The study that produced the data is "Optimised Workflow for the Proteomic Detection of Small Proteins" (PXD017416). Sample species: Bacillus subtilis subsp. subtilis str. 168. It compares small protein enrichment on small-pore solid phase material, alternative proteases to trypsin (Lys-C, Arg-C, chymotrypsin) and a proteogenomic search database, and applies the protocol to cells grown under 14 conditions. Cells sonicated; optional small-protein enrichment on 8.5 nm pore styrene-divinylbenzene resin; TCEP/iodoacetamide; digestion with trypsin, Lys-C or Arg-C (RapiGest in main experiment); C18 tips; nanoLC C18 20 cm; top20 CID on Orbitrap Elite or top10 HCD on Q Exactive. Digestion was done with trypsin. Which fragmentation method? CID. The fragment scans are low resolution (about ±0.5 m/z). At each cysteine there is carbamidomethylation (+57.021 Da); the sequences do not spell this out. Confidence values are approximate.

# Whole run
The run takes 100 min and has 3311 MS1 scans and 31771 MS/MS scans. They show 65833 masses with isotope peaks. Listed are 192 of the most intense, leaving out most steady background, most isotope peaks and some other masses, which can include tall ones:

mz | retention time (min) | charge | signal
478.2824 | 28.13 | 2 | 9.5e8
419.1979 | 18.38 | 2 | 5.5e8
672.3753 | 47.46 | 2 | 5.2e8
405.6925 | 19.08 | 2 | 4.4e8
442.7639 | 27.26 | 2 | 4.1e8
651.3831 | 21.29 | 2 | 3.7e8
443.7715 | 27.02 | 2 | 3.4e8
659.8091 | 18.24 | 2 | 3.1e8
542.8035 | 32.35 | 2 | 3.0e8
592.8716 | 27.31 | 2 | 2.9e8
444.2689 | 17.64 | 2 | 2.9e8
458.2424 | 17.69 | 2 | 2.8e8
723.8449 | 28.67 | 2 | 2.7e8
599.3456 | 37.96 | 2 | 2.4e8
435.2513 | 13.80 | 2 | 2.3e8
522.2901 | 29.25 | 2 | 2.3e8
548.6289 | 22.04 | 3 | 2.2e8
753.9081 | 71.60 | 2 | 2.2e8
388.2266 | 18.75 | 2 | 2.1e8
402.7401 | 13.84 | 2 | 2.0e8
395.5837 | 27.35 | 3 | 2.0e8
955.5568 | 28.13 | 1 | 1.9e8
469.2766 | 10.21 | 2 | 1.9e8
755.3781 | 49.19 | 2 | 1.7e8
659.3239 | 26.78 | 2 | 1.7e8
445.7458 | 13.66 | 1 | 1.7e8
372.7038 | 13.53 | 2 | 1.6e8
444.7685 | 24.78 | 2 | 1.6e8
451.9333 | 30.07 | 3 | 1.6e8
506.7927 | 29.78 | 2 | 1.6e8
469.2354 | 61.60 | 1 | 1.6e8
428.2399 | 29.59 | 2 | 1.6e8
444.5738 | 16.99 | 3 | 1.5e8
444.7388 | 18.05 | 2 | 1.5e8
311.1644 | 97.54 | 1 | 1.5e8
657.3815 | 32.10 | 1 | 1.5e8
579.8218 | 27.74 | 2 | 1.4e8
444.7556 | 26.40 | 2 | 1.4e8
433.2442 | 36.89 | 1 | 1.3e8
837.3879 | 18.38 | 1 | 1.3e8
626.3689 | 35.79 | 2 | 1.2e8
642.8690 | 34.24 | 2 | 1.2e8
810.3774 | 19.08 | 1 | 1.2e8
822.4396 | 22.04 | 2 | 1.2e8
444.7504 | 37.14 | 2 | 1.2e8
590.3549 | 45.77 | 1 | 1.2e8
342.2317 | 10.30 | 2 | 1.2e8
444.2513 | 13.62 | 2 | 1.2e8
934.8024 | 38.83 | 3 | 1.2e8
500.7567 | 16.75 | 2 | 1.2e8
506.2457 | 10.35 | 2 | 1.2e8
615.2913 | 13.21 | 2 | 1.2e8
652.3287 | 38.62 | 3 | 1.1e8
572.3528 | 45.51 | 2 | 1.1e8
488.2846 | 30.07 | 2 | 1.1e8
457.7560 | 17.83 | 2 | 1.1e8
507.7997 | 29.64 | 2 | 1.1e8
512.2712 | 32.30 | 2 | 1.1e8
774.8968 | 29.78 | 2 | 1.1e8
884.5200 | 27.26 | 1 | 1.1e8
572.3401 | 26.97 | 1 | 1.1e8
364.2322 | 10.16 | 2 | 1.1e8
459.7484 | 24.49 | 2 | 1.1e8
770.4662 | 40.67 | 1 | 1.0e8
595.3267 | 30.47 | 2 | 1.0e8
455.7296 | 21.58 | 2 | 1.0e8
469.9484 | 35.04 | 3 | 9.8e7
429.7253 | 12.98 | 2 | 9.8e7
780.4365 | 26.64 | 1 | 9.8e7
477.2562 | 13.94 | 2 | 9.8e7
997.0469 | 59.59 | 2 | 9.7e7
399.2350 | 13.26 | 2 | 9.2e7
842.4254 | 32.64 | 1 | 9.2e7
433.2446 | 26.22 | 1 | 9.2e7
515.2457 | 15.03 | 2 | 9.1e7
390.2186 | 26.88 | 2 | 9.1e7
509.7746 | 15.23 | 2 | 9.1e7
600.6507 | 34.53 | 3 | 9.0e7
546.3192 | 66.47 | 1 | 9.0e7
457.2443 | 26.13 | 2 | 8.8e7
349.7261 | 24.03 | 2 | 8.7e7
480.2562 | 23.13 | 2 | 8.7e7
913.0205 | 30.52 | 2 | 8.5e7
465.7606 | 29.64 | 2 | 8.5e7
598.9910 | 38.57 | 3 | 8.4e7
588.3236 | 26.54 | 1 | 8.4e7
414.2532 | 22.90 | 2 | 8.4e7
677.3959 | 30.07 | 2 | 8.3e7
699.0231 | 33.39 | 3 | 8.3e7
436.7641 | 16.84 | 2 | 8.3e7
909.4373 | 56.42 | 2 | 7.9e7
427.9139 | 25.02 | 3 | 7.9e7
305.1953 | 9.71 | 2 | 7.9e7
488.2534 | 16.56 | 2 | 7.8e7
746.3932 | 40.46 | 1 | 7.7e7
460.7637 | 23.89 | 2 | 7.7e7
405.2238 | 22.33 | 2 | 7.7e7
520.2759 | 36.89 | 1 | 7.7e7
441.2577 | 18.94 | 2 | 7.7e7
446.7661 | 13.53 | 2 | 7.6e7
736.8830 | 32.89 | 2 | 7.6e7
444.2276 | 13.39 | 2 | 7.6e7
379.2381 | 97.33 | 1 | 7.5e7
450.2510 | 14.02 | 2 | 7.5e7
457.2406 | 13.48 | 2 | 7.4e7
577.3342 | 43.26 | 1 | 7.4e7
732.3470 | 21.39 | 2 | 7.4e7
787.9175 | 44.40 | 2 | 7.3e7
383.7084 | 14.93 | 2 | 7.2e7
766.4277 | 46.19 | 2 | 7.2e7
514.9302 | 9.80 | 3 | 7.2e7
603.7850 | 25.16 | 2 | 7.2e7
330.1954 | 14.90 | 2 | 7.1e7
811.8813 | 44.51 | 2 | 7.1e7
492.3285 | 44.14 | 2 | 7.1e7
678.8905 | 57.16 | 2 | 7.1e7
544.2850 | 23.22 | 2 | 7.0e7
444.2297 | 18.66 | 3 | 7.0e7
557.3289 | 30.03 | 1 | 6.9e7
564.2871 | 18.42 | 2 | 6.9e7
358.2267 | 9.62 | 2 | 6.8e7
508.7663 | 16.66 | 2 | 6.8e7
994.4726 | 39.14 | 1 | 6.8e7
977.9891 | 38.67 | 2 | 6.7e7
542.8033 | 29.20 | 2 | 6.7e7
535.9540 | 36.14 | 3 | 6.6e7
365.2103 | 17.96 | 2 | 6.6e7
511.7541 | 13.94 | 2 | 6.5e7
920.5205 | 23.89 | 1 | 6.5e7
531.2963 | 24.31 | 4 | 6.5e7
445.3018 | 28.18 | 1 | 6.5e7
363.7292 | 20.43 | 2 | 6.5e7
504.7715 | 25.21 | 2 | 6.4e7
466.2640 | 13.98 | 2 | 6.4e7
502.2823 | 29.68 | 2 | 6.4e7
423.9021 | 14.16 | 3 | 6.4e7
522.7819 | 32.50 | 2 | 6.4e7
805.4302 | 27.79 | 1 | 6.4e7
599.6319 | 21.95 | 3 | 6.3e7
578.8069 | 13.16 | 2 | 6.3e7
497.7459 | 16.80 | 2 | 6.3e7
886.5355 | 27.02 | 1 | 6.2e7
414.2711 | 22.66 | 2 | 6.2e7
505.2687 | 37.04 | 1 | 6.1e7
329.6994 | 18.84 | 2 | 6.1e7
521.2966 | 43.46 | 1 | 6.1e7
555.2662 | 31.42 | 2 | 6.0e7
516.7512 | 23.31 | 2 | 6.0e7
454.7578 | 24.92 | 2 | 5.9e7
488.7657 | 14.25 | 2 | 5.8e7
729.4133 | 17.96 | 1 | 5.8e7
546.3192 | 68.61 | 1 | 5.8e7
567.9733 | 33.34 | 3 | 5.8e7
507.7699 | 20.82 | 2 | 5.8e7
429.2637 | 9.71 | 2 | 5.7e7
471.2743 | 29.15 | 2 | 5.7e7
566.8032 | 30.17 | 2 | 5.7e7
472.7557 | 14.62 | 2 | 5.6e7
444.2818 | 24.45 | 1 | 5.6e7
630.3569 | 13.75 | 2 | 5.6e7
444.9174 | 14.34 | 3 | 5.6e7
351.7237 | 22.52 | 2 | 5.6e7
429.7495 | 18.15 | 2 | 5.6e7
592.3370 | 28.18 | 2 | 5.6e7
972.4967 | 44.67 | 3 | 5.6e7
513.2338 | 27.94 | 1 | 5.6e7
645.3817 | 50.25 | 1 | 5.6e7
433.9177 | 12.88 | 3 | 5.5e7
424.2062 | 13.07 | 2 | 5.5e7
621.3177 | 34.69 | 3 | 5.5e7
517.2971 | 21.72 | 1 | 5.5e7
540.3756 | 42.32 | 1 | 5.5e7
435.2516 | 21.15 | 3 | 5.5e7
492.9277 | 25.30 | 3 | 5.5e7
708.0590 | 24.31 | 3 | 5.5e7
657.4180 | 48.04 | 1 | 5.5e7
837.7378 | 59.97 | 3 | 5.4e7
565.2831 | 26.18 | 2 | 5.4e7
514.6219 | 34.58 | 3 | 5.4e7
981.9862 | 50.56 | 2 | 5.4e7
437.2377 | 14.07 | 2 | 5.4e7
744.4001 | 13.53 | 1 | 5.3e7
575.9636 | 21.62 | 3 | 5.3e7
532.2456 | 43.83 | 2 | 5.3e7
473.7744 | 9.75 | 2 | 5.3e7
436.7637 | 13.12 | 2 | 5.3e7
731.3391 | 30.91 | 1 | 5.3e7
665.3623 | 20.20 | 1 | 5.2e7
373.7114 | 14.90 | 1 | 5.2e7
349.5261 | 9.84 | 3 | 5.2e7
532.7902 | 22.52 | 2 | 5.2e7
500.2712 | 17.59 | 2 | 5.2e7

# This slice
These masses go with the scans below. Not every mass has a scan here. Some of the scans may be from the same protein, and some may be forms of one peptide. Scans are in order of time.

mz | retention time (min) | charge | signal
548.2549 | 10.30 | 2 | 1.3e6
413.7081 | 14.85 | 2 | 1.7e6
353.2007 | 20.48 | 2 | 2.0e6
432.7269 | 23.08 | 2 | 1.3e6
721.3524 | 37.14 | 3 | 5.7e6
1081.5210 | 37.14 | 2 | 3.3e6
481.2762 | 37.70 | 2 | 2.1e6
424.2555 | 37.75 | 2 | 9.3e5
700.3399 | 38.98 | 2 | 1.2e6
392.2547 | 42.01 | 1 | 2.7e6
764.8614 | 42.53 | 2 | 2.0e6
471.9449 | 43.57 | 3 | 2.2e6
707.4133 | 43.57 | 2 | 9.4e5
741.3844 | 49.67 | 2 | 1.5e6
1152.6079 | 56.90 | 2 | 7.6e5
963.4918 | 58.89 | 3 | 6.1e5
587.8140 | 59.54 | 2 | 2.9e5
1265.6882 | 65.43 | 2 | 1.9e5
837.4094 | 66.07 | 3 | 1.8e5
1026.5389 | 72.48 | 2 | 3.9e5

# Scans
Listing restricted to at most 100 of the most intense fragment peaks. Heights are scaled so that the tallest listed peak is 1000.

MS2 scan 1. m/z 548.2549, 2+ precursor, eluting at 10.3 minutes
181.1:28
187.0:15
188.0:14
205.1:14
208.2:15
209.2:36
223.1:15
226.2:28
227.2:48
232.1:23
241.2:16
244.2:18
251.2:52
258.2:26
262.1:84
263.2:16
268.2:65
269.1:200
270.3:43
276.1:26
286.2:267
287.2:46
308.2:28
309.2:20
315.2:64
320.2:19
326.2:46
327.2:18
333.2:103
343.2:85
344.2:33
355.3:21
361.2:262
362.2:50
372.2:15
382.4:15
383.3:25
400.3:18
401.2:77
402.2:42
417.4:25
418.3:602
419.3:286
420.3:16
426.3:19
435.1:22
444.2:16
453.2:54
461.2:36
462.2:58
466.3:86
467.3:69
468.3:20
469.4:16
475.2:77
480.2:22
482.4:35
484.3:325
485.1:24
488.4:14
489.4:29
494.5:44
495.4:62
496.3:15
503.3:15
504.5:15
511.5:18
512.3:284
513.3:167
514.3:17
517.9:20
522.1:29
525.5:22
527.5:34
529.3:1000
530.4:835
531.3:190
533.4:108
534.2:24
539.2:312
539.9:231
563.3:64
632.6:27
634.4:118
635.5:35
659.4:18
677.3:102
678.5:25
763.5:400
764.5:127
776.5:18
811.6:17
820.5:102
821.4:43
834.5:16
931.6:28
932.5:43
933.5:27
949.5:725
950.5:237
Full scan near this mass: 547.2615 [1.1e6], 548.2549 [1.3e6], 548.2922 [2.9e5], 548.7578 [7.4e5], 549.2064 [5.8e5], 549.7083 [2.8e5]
Possible identities:
#1 RYVNTEGEQ, 99%
Source protein: 3-isopropylmalate dehydrogenase (leuB, P05645)
Identified fragments:
mz,ion
258.2,y2-H2O+
276.1,y2+
315.2,y3-H2O+
333.2,y3+
401.2,b3-H2O+
419.3,b3+
420.3,b3+ iso1
462.2,y4+
533.4,b4+
534.2,b4+ iso1
539.2,parent-H2O++
563.3,y5+
634.4,b5+
635.5,b5+ iso1
677.3,y6+
678.5,y6+ iso1
763.5,b6+
764.5,b6+ iso1
820.5,b7+
821.4,b7+ iso1
932.5,b8-NH3+
933.5,b8-NH3+ iso1
949.5,b8+
950.5,b8+ iso1

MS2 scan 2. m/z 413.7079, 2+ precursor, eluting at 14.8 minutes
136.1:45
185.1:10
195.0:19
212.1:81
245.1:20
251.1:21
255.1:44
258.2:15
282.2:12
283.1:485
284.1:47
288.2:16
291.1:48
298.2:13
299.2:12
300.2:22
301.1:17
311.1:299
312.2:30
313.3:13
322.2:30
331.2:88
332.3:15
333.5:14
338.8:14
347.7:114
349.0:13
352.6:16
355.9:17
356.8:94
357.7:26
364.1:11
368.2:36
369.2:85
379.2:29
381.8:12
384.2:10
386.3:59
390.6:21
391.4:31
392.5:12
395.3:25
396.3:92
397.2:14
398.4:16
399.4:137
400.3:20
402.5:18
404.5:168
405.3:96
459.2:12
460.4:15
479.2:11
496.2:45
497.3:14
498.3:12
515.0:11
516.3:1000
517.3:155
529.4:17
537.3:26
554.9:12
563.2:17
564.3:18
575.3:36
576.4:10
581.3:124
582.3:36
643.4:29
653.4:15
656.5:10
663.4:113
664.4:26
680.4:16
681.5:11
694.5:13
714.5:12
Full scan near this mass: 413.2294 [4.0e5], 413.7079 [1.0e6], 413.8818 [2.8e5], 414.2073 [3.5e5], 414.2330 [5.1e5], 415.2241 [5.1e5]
Possible identities:
#1 YFGQPSK, 98%
Source protein: 3-isopropylmalate dehydrogenase (leuB, P05645)
Identified fragments:
mz,ion
283.1,a2+
311.1,b2+
331.2,y3+
368.2,b3+
404.5,parent-H2O++
496.2,b4+
497.3,b4+ iso1
516.3,y5+
517.3,y5+ iso1
575.3,b5-H2O+
576.4,b5-H2O+ iso1
663.4,y6+
664.4,y6+ iso1

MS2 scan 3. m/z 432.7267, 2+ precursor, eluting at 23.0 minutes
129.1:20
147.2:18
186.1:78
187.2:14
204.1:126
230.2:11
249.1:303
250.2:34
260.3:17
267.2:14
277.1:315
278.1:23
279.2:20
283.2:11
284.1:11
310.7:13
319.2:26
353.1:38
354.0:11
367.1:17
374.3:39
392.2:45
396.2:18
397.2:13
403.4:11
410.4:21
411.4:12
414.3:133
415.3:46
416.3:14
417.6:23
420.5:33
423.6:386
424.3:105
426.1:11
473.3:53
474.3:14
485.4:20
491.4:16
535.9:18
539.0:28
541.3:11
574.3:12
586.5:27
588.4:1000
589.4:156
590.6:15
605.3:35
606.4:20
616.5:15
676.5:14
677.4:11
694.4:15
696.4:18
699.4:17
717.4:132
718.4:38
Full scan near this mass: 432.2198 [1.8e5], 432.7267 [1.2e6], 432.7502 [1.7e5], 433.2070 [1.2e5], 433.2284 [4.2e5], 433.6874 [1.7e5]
Possible identities:
#1 FEDVNIK, 99%
Source protein: Uncharacterized ABC transporter ATP-binding protein YkpA (ykpA, O31716)
Identified fragments:
mz,ion
249.1,a2+
277.1,b2+
374.3,y3+
392.2,b3+
423.6,parent-H2O++
588.4,y5+
589.4,y5+ iso1
605.3,b5+
717.4,y6+

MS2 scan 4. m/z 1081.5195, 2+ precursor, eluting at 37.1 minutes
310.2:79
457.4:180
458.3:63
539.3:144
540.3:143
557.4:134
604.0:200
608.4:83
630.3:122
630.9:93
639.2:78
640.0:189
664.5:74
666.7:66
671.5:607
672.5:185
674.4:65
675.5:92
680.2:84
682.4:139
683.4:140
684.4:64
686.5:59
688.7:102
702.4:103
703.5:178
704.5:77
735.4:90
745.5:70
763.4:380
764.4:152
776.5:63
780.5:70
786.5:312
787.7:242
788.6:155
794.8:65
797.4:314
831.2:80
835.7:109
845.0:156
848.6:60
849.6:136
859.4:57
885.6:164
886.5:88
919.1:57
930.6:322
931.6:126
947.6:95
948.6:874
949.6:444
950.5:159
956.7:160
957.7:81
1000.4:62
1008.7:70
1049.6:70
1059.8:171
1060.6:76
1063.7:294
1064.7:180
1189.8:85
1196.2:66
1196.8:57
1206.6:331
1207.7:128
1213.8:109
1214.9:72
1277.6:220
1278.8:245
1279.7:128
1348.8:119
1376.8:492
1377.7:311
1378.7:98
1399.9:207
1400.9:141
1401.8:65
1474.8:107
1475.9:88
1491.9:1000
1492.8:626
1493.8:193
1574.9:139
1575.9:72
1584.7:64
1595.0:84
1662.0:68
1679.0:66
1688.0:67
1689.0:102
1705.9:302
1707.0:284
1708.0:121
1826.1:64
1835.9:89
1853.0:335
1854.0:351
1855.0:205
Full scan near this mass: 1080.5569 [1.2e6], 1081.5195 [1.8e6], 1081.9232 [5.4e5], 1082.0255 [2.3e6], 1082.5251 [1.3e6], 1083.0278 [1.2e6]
Possible identities:
#1 RYVNTEGEQEAVDTLFYK, 99%
Source protein: 3-isopropylmalate dehydrogenase (leuB, P05645)
Identified fragments:
mz,ion
310.2,y2+
457.4,y3+
458.3,y3+ iso1
539.3,b9++
604.0,b10++
671.5,y5+
672.5,y5+ iso1
735.4,a6+
745.5,b6-H2O+
763.4,b6+
764.4,b6+ iso1
786.5,y6+
885.6,y7+
886.5,y7+ iso1
956.7,y8+
957.7,y8+ iso1
1008.7,b17++
1049.6,a9+
1196.8,y10-NH3+
1206.6,b10+
1207.7,b10+ iso1
1213.8,y10+
1214.9,y10+ iso1
1277.6,b11+
1376.8,b12+
1377.7,b12+ iso1
1399.9,y12+
1400.9,y12+ iso1
1474.8,b13-NH3+
1475.9,b13-NH3+ iso1
1491.9,b13+
1492.8,b13+ iso1
1574.9,b14-H2O+
1689.0,b15-NH3+
1705.9,b15+
1707.0,b15+ iso1
1835.9,b16-NH3+
1853.0,b16+
1854.0,b16+ iso1

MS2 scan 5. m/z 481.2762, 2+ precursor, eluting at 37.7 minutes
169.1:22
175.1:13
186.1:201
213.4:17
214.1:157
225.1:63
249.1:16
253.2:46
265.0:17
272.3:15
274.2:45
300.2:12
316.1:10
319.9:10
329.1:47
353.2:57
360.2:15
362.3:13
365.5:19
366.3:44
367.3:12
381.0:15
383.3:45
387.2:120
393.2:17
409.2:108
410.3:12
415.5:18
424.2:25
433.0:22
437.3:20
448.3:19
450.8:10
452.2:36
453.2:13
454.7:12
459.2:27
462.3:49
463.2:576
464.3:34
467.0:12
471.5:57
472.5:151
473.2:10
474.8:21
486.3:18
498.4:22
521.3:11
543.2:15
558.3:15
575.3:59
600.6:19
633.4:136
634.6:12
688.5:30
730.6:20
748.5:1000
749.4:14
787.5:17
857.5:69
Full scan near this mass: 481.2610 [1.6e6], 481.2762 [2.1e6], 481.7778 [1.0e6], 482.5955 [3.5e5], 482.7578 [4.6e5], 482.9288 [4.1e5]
Possible identities:
#1 NVDFVIVR, 99%
Source protein: 3-isopropylmalate dehydrogenase (leuB, P05645)
Identified fragments:
mz,ion
186.1,a2+
214.1,b2+
274.2,y2+
329.1,b3+
387.2,y3+
424.2,y7++
459.2,b4-NH3+
472.5,parent-H2O++
575.3,b5+
633.4,y5+
634.6,y5+ iso1
688.5,b6+
748.5,y6+
749.4,y6+ iso1

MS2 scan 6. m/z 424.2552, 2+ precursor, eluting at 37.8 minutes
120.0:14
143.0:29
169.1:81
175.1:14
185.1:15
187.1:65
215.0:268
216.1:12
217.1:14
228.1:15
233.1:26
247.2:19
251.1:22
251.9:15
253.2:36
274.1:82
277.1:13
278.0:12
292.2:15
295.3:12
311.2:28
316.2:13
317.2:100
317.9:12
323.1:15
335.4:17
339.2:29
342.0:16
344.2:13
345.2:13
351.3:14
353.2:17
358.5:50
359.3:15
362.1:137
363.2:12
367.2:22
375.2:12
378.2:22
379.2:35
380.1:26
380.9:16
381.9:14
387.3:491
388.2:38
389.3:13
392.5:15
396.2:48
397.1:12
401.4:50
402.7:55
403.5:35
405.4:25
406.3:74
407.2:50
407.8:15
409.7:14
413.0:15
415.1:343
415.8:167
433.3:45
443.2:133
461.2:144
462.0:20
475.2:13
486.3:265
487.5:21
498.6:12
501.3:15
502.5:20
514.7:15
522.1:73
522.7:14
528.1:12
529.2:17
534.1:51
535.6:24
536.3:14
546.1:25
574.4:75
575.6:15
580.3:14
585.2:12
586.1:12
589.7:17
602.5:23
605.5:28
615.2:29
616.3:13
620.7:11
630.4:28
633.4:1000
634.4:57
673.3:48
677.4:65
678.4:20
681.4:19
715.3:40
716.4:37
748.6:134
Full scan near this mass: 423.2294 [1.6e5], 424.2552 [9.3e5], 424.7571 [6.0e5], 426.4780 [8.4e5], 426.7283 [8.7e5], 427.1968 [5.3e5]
Against scan 5, this peptide measures about 114.04 Da lighter. The peaks in common include scan 5's y2+, y3+ and y5+. Moved by the same mass: that scan's b3+ to 215.0 (b2+ here), b5+ to 461.2 (b4+ here), b6+ to 574.4 (b5+ here).
Possible identities:
#1 VDFVIVR, 99%
Source protein: 3-isopropylmalate dehydrogenase (leuB, P05645)
Identified fragments:
mz,ion
187.1,a2+
215.0,b2+
274.1,y2+
317.2,y5++
362.1,b3+
363.2,b3+ iso1
387.3,y3+
388.2,y3+ iso1
415.1,parent-H2O++
443.2,b4-H2O+
461.2,b4+
462.0,b4+ iso1
486.3,y4+
487.5,y4+ iso1
574.4,b5+
633.4,y5+
634.4,y5+ iso1
673.3,b6+

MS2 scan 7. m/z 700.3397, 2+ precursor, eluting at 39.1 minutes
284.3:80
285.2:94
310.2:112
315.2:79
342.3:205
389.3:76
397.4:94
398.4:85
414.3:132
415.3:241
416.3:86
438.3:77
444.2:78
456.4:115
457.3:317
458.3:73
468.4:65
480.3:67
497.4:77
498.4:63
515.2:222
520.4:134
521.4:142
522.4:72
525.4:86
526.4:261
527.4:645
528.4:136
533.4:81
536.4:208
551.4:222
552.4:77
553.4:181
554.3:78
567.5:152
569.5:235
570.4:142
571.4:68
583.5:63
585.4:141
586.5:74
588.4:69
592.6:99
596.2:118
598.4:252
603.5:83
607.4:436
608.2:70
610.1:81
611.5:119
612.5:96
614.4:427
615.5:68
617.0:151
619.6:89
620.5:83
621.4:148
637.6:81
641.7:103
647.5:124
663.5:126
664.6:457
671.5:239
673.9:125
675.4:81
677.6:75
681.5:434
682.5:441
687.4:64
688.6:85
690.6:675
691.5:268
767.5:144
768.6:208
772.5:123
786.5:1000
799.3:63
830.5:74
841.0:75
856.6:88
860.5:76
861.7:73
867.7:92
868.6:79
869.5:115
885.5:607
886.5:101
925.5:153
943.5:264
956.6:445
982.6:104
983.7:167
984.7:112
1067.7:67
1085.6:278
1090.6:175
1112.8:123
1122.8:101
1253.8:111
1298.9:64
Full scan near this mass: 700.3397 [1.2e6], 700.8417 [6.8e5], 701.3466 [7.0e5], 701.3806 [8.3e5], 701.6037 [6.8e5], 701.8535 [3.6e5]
Against scan 4, this peptide measures about 762.36 Da lighter. The peaks in common include that scan's y2+, y3+, y5+, y6+, y7+ and y8+. Moved by the same mass: scan 4's b10+ to 444.2 (b4+ here), b11+ to 515.2 (b5+ here), b12+ to 614.4 (b6+ here), b15+ to 943.5 (b9+ here), b16+ to 1090.6 (b10+ here).
Possible identities:
#1 GEQEAVDTLFYK, 99%
Source protein: 3-isopropylmalate dehydrogenase (leuB, P05645)
Identified fragments:
mz,ion
310.2,y2+
315.2,b3+
444.2,b4+
457.3,y3+
458.3,y3+ iso1
497.4,b5-H2O+
515.2,b5+
570.4,y4+
571.4,y4+ iso1
596.2,b6-H2O+
607.4,y10++
614.4,b6+
615.5,b6+ iso1
671.5,y5+
786.5,y6+
830.5,b8+
885.5,y7+
886.5,y7+ iso1
925.5,b9-H2O+
943.5,b9+
956.6,y8+
1067.7,y9-H2O+
1085.6,y9+
1090.6,b10+

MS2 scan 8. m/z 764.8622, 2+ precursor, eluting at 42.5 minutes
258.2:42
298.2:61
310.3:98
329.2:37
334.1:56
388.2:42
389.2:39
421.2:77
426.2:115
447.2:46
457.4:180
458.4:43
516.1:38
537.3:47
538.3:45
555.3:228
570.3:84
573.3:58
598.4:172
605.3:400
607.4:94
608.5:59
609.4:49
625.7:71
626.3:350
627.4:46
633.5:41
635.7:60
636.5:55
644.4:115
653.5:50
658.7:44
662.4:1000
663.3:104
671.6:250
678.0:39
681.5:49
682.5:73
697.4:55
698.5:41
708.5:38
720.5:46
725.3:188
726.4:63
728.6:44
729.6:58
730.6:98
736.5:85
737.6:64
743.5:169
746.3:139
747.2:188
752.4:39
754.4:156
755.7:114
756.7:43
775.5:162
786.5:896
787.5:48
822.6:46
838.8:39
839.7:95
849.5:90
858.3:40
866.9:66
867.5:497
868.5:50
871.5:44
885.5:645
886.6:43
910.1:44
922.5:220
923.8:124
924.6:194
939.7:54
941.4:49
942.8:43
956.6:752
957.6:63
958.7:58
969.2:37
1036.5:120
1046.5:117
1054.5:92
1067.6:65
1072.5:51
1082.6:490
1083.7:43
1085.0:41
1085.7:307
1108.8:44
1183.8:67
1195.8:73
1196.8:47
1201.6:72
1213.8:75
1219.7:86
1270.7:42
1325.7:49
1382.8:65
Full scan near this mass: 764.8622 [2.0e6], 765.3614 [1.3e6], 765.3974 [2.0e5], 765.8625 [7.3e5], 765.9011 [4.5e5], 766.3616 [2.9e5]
Relative to scan 7, the neutral mass is about 129.05 Da heavier. Recurring here: that scan's y3+, y4+, y5+, y6+, y7+, y8+, y9+ and y10++. Shifted by that mass: that scan's b4+ to 573.3 (b5+ here), b5+ to 644.4 (b6+ here), b6+ to 743.5 (b7+ here), b9+ to 1072.5 (b10+ here), b10+ to 1219.7 (b11+ here).
Possible identities:
#1 EGEQEAVDTLFYK, 99%
Source protein: 3-isopropylmalate dehydrogenase (leuB, P05645)
Identified fragments:
mz,ion
298.2,b3-H2O+
310.3,y2+
426.2,b4-H2O+
457.4,y3+
458.4,y3+ iso1
555.3,b5-H2O+
570.3,y4+
573.3,b5+
598.4,y10-H2O++
607.4,y10++
626.3,b6-H2O+
644.4,b6+
653.5,y5-H2O+
671.6,y5+
725.3,b7-H2O+
743.5,b7+
786.5,y6+
787.5,y6+ iso1
885.5,y7+
886.6,y7+ iso1
941.4,b9-H2O+
956.6,y8+
957.6,y8+ iso1
1054.5,b10-H2O+
1067.6,y9-H2O+
1072.5,b10+
1085.7,y9+
1195.8,y10-H2O+
1201.6,b11-H2O+
1213.8,y10+
1219.7,b11+
1325.7,y11-NH3+

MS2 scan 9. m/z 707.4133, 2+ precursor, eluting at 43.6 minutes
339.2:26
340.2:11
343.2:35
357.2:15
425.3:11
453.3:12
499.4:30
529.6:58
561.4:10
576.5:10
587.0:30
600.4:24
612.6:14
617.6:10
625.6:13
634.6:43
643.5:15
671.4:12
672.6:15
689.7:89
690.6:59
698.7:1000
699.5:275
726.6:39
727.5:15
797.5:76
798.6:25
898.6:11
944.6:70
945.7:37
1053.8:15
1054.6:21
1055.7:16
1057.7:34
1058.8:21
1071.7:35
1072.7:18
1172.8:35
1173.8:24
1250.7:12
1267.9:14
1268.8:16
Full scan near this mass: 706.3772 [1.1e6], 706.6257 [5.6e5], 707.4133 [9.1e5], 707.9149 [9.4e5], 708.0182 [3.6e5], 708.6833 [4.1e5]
Possible identities:
#1 QLDLFANLRPVK, 99%
Source protein: 3-isopropylmalate dehydrogenase (leuB, P05645)
Identified fragments:
mz,ion
339.2,b3-H2O+
343.2,y3+
453.3,b4-NH3+
499.4,y4+
529.6,y9++
587.0,y10++
600.4,b5-NH3+
698.7,parent-H2O++
726.6,y6+
727.5,y6+ iso1
797.5,y7+
798.6,y7+ iso1
944.6,y8+
945.7,y8+ iso1
1054.6,b9-NH3+
1055.7,b9-NH3+ iso1
1057.7,y9+
1058.8,y9+ iso1
1071.7,b9+
1072.7,b9+ iso1
1172.8,y10+
1173.8,y10+ iso1

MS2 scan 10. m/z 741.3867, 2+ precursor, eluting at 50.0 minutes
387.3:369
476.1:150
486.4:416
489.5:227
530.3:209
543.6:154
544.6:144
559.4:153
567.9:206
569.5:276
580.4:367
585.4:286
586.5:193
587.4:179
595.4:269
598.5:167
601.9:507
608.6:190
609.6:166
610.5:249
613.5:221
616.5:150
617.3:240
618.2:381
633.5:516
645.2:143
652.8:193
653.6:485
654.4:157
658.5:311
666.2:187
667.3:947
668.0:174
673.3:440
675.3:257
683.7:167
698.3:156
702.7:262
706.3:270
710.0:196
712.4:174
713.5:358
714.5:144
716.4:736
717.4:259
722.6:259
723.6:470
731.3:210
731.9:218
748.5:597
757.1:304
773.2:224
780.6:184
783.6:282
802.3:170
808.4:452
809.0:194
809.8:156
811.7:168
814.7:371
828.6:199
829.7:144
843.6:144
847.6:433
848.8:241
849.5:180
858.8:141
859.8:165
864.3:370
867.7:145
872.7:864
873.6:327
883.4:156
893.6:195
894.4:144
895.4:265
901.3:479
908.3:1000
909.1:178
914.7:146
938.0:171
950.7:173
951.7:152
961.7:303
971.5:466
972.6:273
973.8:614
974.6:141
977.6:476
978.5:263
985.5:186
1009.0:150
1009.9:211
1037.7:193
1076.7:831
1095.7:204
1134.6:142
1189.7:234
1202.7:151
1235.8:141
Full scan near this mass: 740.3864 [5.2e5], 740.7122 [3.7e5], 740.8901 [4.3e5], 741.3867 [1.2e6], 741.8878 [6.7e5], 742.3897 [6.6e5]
Compared with scan 5, the neutral mass is about 520.22 Da heavier. The peaks in common include that scan's y3+, y5+ and y6+. Shifted by that mass: scan 5's b3+ to 849.5 (b7+ here).
Possible identities:
#1 EYIDNVDFVIVR, 99%
Source protein: 3-isopropylmalate dehydrogenase (leuB, P05645)
Identified fragments:
mz,ion
387.3,y3+
486.4,y4+
595.4,y10++
616.5,y5-NH3+
617.3,b5-H2O+
633.5,y5+
716.4,b6-H2O+
748.5,y6+
847.6,y7+
849.5,b7+
961.7,y8+
1076.7,y9+
1189.7,y10+

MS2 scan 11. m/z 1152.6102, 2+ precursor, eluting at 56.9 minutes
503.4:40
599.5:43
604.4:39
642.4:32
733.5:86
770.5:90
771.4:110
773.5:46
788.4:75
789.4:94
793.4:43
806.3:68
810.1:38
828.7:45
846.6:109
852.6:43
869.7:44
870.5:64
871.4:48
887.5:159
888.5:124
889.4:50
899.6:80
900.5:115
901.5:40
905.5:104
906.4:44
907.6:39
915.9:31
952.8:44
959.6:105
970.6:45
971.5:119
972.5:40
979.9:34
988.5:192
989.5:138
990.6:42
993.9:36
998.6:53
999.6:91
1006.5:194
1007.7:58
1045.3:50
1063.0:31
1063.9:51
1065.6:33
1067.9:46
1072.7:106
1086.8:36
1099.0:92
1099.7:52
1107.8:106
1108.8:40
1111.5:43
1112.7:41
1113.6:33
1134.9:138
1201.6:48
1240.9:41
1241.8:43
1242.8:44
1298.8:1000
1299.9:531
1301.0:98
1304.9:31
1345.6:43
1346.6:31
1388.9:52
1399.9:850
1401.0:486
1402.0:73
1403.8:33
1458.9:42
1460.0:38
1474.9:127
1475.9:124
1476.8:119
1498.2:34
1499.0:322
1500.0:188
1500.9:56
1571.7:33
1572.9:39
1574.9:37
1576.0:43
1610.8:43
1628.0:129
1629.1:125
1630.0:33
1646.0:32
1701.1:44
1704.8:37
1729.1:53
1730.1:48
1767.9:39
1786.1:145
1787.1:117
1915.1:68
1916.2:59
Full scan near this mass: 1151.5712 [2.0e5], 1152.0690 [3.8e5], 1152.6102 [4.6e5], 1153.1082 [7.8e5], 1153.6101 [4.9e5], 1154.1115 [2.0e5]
Possible identities:
#1 NGFAEGTEVTPELLLETGVISK, 90%
Source protein: Large ribosomal subunit protein uL15 (rplO, P19946)
Identified fragments:
mz,ion
503.4,y5+
604.4,y6+
733.5,y7+
788.4,b8-H2O+
789.4,b8-NH3+
846.6,y8+
887.5,b9-H2O+
905.5,b9+
906.4,b9+ iso1
959.6,y9+
988.5,b10-H2O+
1006.5,b10+
1072.7,y10+
1298.8,y12+
1299.9,y12+ iso1
1345.6,b13+
1346.6,b13+ iso1
1399.9,y13+
1401.0,y13+ iso1
1458.9,b14+
1460.0,b14+ iso1
1499.0,y14+
1500.0,y14+ iso1
1628.0,y15+
1629.1,y15+ iso1
1729.1,y16+
1730.1,y16+ iso1
1786.1,y17+
1787.1,y17+ iso1
1915.1,y18+
1916.2,y18+ iso1

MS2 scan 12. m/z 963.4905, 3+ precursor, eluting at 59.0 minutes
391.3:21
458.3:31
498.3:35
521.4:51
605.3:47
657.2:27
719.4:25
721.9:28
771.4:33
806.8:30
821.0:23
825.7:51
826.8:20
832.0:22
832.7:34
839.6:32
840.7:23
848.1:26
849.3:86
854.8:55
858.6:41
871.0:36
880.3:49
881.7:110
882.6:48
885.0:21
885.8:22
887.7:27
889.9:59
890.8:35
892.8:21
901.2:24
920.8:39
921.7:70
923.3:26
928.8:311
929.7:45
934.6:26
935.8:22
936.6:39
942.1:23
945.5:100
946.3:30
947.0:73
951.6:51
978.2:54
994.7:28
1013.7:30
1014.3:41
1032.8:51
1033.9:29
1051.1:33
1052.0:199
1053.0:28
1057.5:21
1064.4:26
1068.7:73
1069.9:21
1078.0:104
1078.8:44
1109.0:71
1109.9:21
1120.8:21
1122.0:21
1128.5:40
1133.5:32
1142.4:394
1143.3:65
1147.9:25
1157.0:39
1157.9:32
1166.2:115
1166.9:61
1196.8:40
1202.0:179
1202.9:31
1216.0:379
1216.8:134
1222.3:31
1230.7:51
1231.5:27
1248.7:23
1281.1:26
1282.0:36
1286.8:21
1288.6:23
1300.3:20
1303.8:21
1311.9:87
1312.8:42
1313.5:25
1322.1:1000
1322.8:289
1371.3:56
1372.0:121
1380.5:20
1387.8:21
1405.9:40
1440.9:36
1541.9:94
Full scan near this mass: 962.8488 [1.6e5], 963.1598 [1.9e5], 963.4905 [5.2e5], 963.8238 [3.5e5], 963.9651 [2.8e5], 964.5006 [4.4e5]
Possible identities:
#1 AN(+0.98)VLESSRLWREVAEDVAQEFPDVK, 80%
Source protein: 3-isopropylmalate dehydrogenase (leuB, P05645), if the peptide is right
Identified fragments:
mz,ion
458.3,y4+
605.3,y5+
928.8,b16++
1078.0,b19++
1142.4,b20++
1216.0,b21++
1322.1,b23++
1372.0,b24++
1541.9,b13+

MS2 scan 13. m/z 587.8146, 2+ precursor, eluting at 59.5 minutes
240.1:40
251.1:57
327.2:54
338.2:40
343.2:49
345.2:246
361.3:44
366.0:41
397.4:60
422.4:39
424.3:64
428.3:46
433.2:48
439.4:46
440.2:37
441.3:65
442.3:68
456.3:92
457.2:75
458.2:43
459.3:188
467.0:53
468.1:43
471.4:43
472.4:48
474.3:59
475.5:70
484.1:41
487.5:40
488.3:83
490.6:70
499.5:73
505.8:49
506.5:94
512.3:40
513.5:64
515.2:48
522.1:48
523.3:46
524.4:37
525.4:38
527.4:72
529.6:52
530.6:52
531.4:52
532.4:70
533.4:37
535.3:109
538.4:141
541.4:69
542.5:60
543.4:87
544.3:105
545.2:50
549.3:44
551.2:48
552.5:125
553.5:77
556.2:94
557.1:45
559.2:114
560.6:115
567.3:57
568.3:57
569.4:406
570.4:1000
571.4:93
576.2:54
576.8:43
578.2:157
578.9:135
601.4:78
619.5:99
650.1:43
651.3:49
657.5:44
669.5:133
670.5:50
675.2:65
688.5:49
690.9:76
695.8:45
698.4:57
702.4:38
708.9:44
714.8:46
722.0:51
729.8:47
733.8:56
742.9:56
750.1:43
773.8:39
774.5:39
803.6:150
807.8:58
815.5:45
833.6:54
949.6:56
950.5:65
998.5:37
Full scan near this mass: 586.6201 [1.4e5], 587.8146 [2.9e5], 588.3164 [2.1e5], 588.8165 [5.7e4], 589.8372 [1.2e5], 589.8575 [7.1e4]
Possible identities: no peptide assigned

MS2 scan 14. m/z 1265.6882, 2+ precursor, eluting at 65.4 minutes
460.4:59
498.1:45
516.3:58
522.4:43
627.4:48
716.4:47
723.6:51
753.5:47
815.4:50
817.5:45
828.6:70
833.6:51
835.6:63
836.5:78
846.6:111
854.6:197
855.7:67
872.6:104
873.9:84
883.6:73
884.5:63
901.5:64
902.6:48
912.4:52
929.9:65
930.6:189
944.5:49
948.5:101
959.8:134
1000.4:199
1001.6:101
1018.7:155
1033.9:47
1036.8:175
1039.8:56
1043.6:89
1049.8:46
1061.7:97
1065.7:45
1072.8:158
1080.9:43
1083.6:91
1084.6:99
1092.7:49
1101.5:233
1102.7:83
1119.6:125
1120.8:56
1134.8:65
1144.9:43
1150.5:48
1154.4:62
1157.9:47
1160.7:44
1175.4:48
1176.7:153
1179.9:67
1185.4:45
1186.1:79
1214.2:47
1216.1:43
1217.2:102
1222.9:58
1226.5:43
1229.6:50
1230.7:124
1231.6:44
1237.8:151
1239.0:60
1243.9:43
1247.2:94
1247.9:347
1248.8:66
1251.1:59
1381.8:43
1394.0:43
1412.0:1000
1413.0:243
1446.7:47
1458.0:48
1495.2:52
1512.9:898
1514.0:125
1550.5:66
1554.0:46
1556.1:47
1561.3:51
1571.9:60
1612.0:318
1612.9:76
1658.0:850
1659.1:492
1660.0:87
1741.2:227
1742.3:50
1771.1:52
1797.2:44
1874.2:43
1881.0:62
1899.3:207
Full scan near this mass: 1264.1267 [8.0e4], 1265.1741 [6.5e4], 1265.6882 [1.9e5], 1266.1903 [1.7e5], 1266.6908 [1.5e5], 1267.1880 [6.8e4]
Compared with scan 11, the neutral mass is about 226.16 Da heavier. Moved by the same mass: that scan's b13+ to 1571.9 (b15+ here), y7+ to 959.8 (y9+ here), y8+ to 1072.8 (y10+ here).
Possible identities:
#1 LNGFAEGTEVTPELLLETGVISKL, 99%
Source protein: Large ribosomal subunit protein uL15 (rplO, P19946)
Identified fragments:
mz,ion
460.4,y4+
828.6,y8-H2O+
846.6,y8+
901.5,b9-H2O+
959.8,y9+
1018.7,b10+
1072.8,y10+
1101.5,b11-H2O+
1119.6,b11+
1120.8,b11+ iso1
1394.0,y13-H2O+
1412.0,y13+
1413.0,y13+ iso1
1512.9,y14+
1514.0,y14+ iso1
1554.0,b15-H2O+
1571.9,b15+
1612.0,y15+
1612.9,y15+ iso1
1741.2,y16+
1742.3,y16+ iso1
1899.3,y18+

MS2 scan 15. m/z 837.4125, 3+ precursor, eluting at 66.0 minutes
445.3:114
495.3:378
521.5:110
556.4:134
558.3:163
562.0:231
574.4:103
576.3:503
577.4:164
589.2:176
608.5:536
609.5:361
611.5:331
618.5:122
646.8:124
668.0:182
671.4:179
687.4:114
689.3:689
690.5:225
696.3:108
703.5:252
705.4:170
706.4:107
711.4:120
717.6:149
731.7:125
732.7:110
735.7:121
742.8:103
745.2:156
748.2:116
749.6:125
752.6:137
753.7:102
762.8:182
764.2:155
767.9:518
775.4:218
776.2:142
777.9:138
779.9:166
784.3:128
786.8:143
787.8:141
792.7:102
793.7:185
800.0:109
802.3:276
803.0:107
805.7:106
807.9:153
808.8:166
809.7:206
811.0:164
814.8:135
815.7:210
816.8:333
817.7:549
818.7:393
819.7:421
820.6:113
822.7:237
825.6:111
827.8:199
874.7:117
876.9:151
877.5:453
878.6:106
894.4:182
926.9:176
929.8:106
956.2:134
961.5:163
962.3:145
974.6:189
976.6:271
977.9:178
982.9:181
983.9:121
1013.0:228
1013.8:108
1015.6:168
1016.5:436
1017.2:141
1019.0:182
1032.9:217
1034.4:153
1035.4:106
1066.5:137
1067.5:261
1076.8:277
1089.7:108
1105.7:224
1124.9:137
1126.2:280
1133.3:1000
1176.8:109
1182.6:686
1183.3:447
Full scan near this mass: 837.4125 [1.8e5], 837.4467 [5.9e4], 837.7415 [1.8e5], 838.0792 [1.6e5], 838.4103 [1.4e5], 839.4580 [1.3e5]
Possible identities:
#1 M(+15.99)DFKQEVLDVLAEVCQDDIVK, 99%
Source protein: D-alanyl carrier protein (dltC, P39579)
Identified fragments:
mz,ion
589.2,y5+ or y10++
611.5,b10++
668.0,b11++
703.5,b12++
752.6,y13++
767.9,b13++
817.7,b14++
877.5,y7+
878.6,y7+ iso1
894.4,b7+
961.5,b16++
976.6,y8+
1019.0,b17++
1133.3,b19++

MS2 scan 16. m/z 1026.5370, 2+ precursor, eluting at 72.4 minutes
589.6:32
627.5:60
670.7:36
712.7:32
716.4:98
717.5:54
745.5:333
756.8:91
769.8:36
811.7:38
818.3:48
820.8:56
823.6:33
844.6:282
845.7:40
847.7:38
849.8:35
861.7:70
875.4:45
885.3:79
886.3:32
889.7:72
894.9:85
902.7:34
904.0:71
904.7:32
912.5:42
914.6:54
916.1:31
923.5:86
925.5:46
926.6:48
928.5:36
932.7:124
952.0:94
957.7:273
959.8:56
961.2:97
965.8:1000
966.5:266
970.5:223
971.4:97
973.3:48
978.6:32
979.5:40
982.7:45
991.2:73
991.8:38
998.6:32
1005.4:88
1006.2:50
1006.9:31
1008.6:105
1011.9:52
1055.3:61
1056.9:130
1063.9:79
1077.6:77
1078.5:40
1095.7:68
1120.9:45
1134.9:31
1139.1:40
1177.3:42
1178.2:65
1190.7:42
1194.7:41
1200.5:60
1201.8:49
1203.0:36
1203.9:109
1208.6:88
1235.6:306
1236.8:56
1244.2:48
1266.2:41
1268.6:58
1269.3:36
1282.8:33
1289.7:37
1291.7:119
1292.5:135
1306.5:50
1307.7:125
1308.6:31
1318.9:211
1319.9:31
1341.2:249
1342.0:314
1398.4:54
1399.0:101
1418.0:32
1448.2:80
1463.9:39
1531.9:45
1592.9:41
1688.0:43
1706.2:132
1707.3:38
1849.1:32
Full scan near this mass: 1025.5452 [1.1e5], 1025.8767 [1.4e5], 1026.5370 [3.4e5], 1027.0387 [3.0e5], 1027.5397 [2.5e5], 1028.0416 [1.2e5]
Against scan 10, this peptide measures about 570.30 Da heavier. Moved by the same mass: scan 10's y3+ to 957.7 (y9+ here), y4+ to 1056.9 (y10+ here), y5+ to 1203.9 (y11+ here), y6+ to 1318.9 (y12+ here), y7+ to 1418.0 (y13+ here).
Possible identities:
#1 EYIDNVDFVIVRELTGGL, 99%
Source protein: 3-isopropylmalate dehydrogenase (leuB, P05645)
Identified fragments:
mz,ion
589.6,y6+
716.4,b6-H2O+
745.5,y7+
844.6,y8+
845.7,y8+ iso1
932.7,b16++
957.7,y9+
961.2,b17++
978.6,b8-H2O+
979.5,b8-NH3+
1056.9,y10+
1077.6,b9-H2O+
1095.7,b9+
1190.7,b10-H2O+
1203.9,y11+
1208.6,b10+
1307.7,b11+
1308.6,b11+ iso1
1318.9,y12+
1319.9,y12+ iso1
1418.0,y13+
1463.9,b12+
1531.9,y14+
1592.9,b13+
1688.0,b14-H2O+
1706.2,b14+
1707.3,b14+ iso1

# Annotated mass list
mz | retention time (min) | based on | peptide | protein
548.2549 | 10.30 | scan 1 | RYVNTEGEQ | leuB
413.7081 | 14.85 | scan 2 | YFGQPSK | leuB
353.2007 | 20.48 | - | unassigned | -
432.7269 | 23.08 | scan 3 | FEDVNIK | ykpA
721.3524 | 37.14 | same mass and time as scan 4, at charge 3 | RYVNTEGEQEAVDTLFYK | leuB
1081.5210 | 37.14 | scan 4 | RYVNTEGEQEAVDTLFYK | leuB
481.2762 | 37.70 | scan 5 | NVDFVIVR | leuB
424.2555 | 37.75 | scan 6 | VDFVIVR | leuB
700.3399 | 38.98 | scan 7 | GEQEAVDTLFYK | leuB
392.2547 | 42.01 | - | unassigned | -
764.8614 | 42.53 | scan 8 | EGEQEAVDTLFYK | leuB
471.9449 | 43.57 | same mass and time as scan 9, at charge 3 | QLDLFANLRPVK | leuB
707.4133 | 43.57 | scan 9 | QLDLFANLRPVK | leuB
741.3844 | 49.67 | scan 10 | EYIDNVDFVIVR | leuB
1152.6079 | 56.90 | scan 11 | NGFAEGTEVTPELLLETGVISK | rplO
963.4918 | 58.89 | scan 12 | AN(+0.98)VLESSRLWREVAEDVAQEFPDVK (uncertain) | leuB, if the peptide is right
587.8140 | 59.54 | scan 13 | unassigned | -
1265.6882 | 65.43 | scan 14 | LNGFAEGTEVTPELLLETGVISKL | rplO
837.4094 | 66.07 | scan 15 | M(+15.99)DFKQEVLDVLAEVCQDDIVK | dltC
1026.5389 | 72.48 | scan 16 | EYIDNVDFVIVRELTGGL | leuB

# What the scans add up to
- Scans 1, 2, 4, 5, 6, 7, 8, 9, 10 and 16: 10 peptides of 3-isopropylmalate dehydrogenase (leuB, P05645). These scans cover residues 98-109 and 123-165 of its 365 residues. Scan 12 may belong here too.
- Scans 11 and 14: 2 peptides of Large ribosomal subunit protein uL15 (rplO, P19946). These scans cover residues 82-105 of its 146 residues.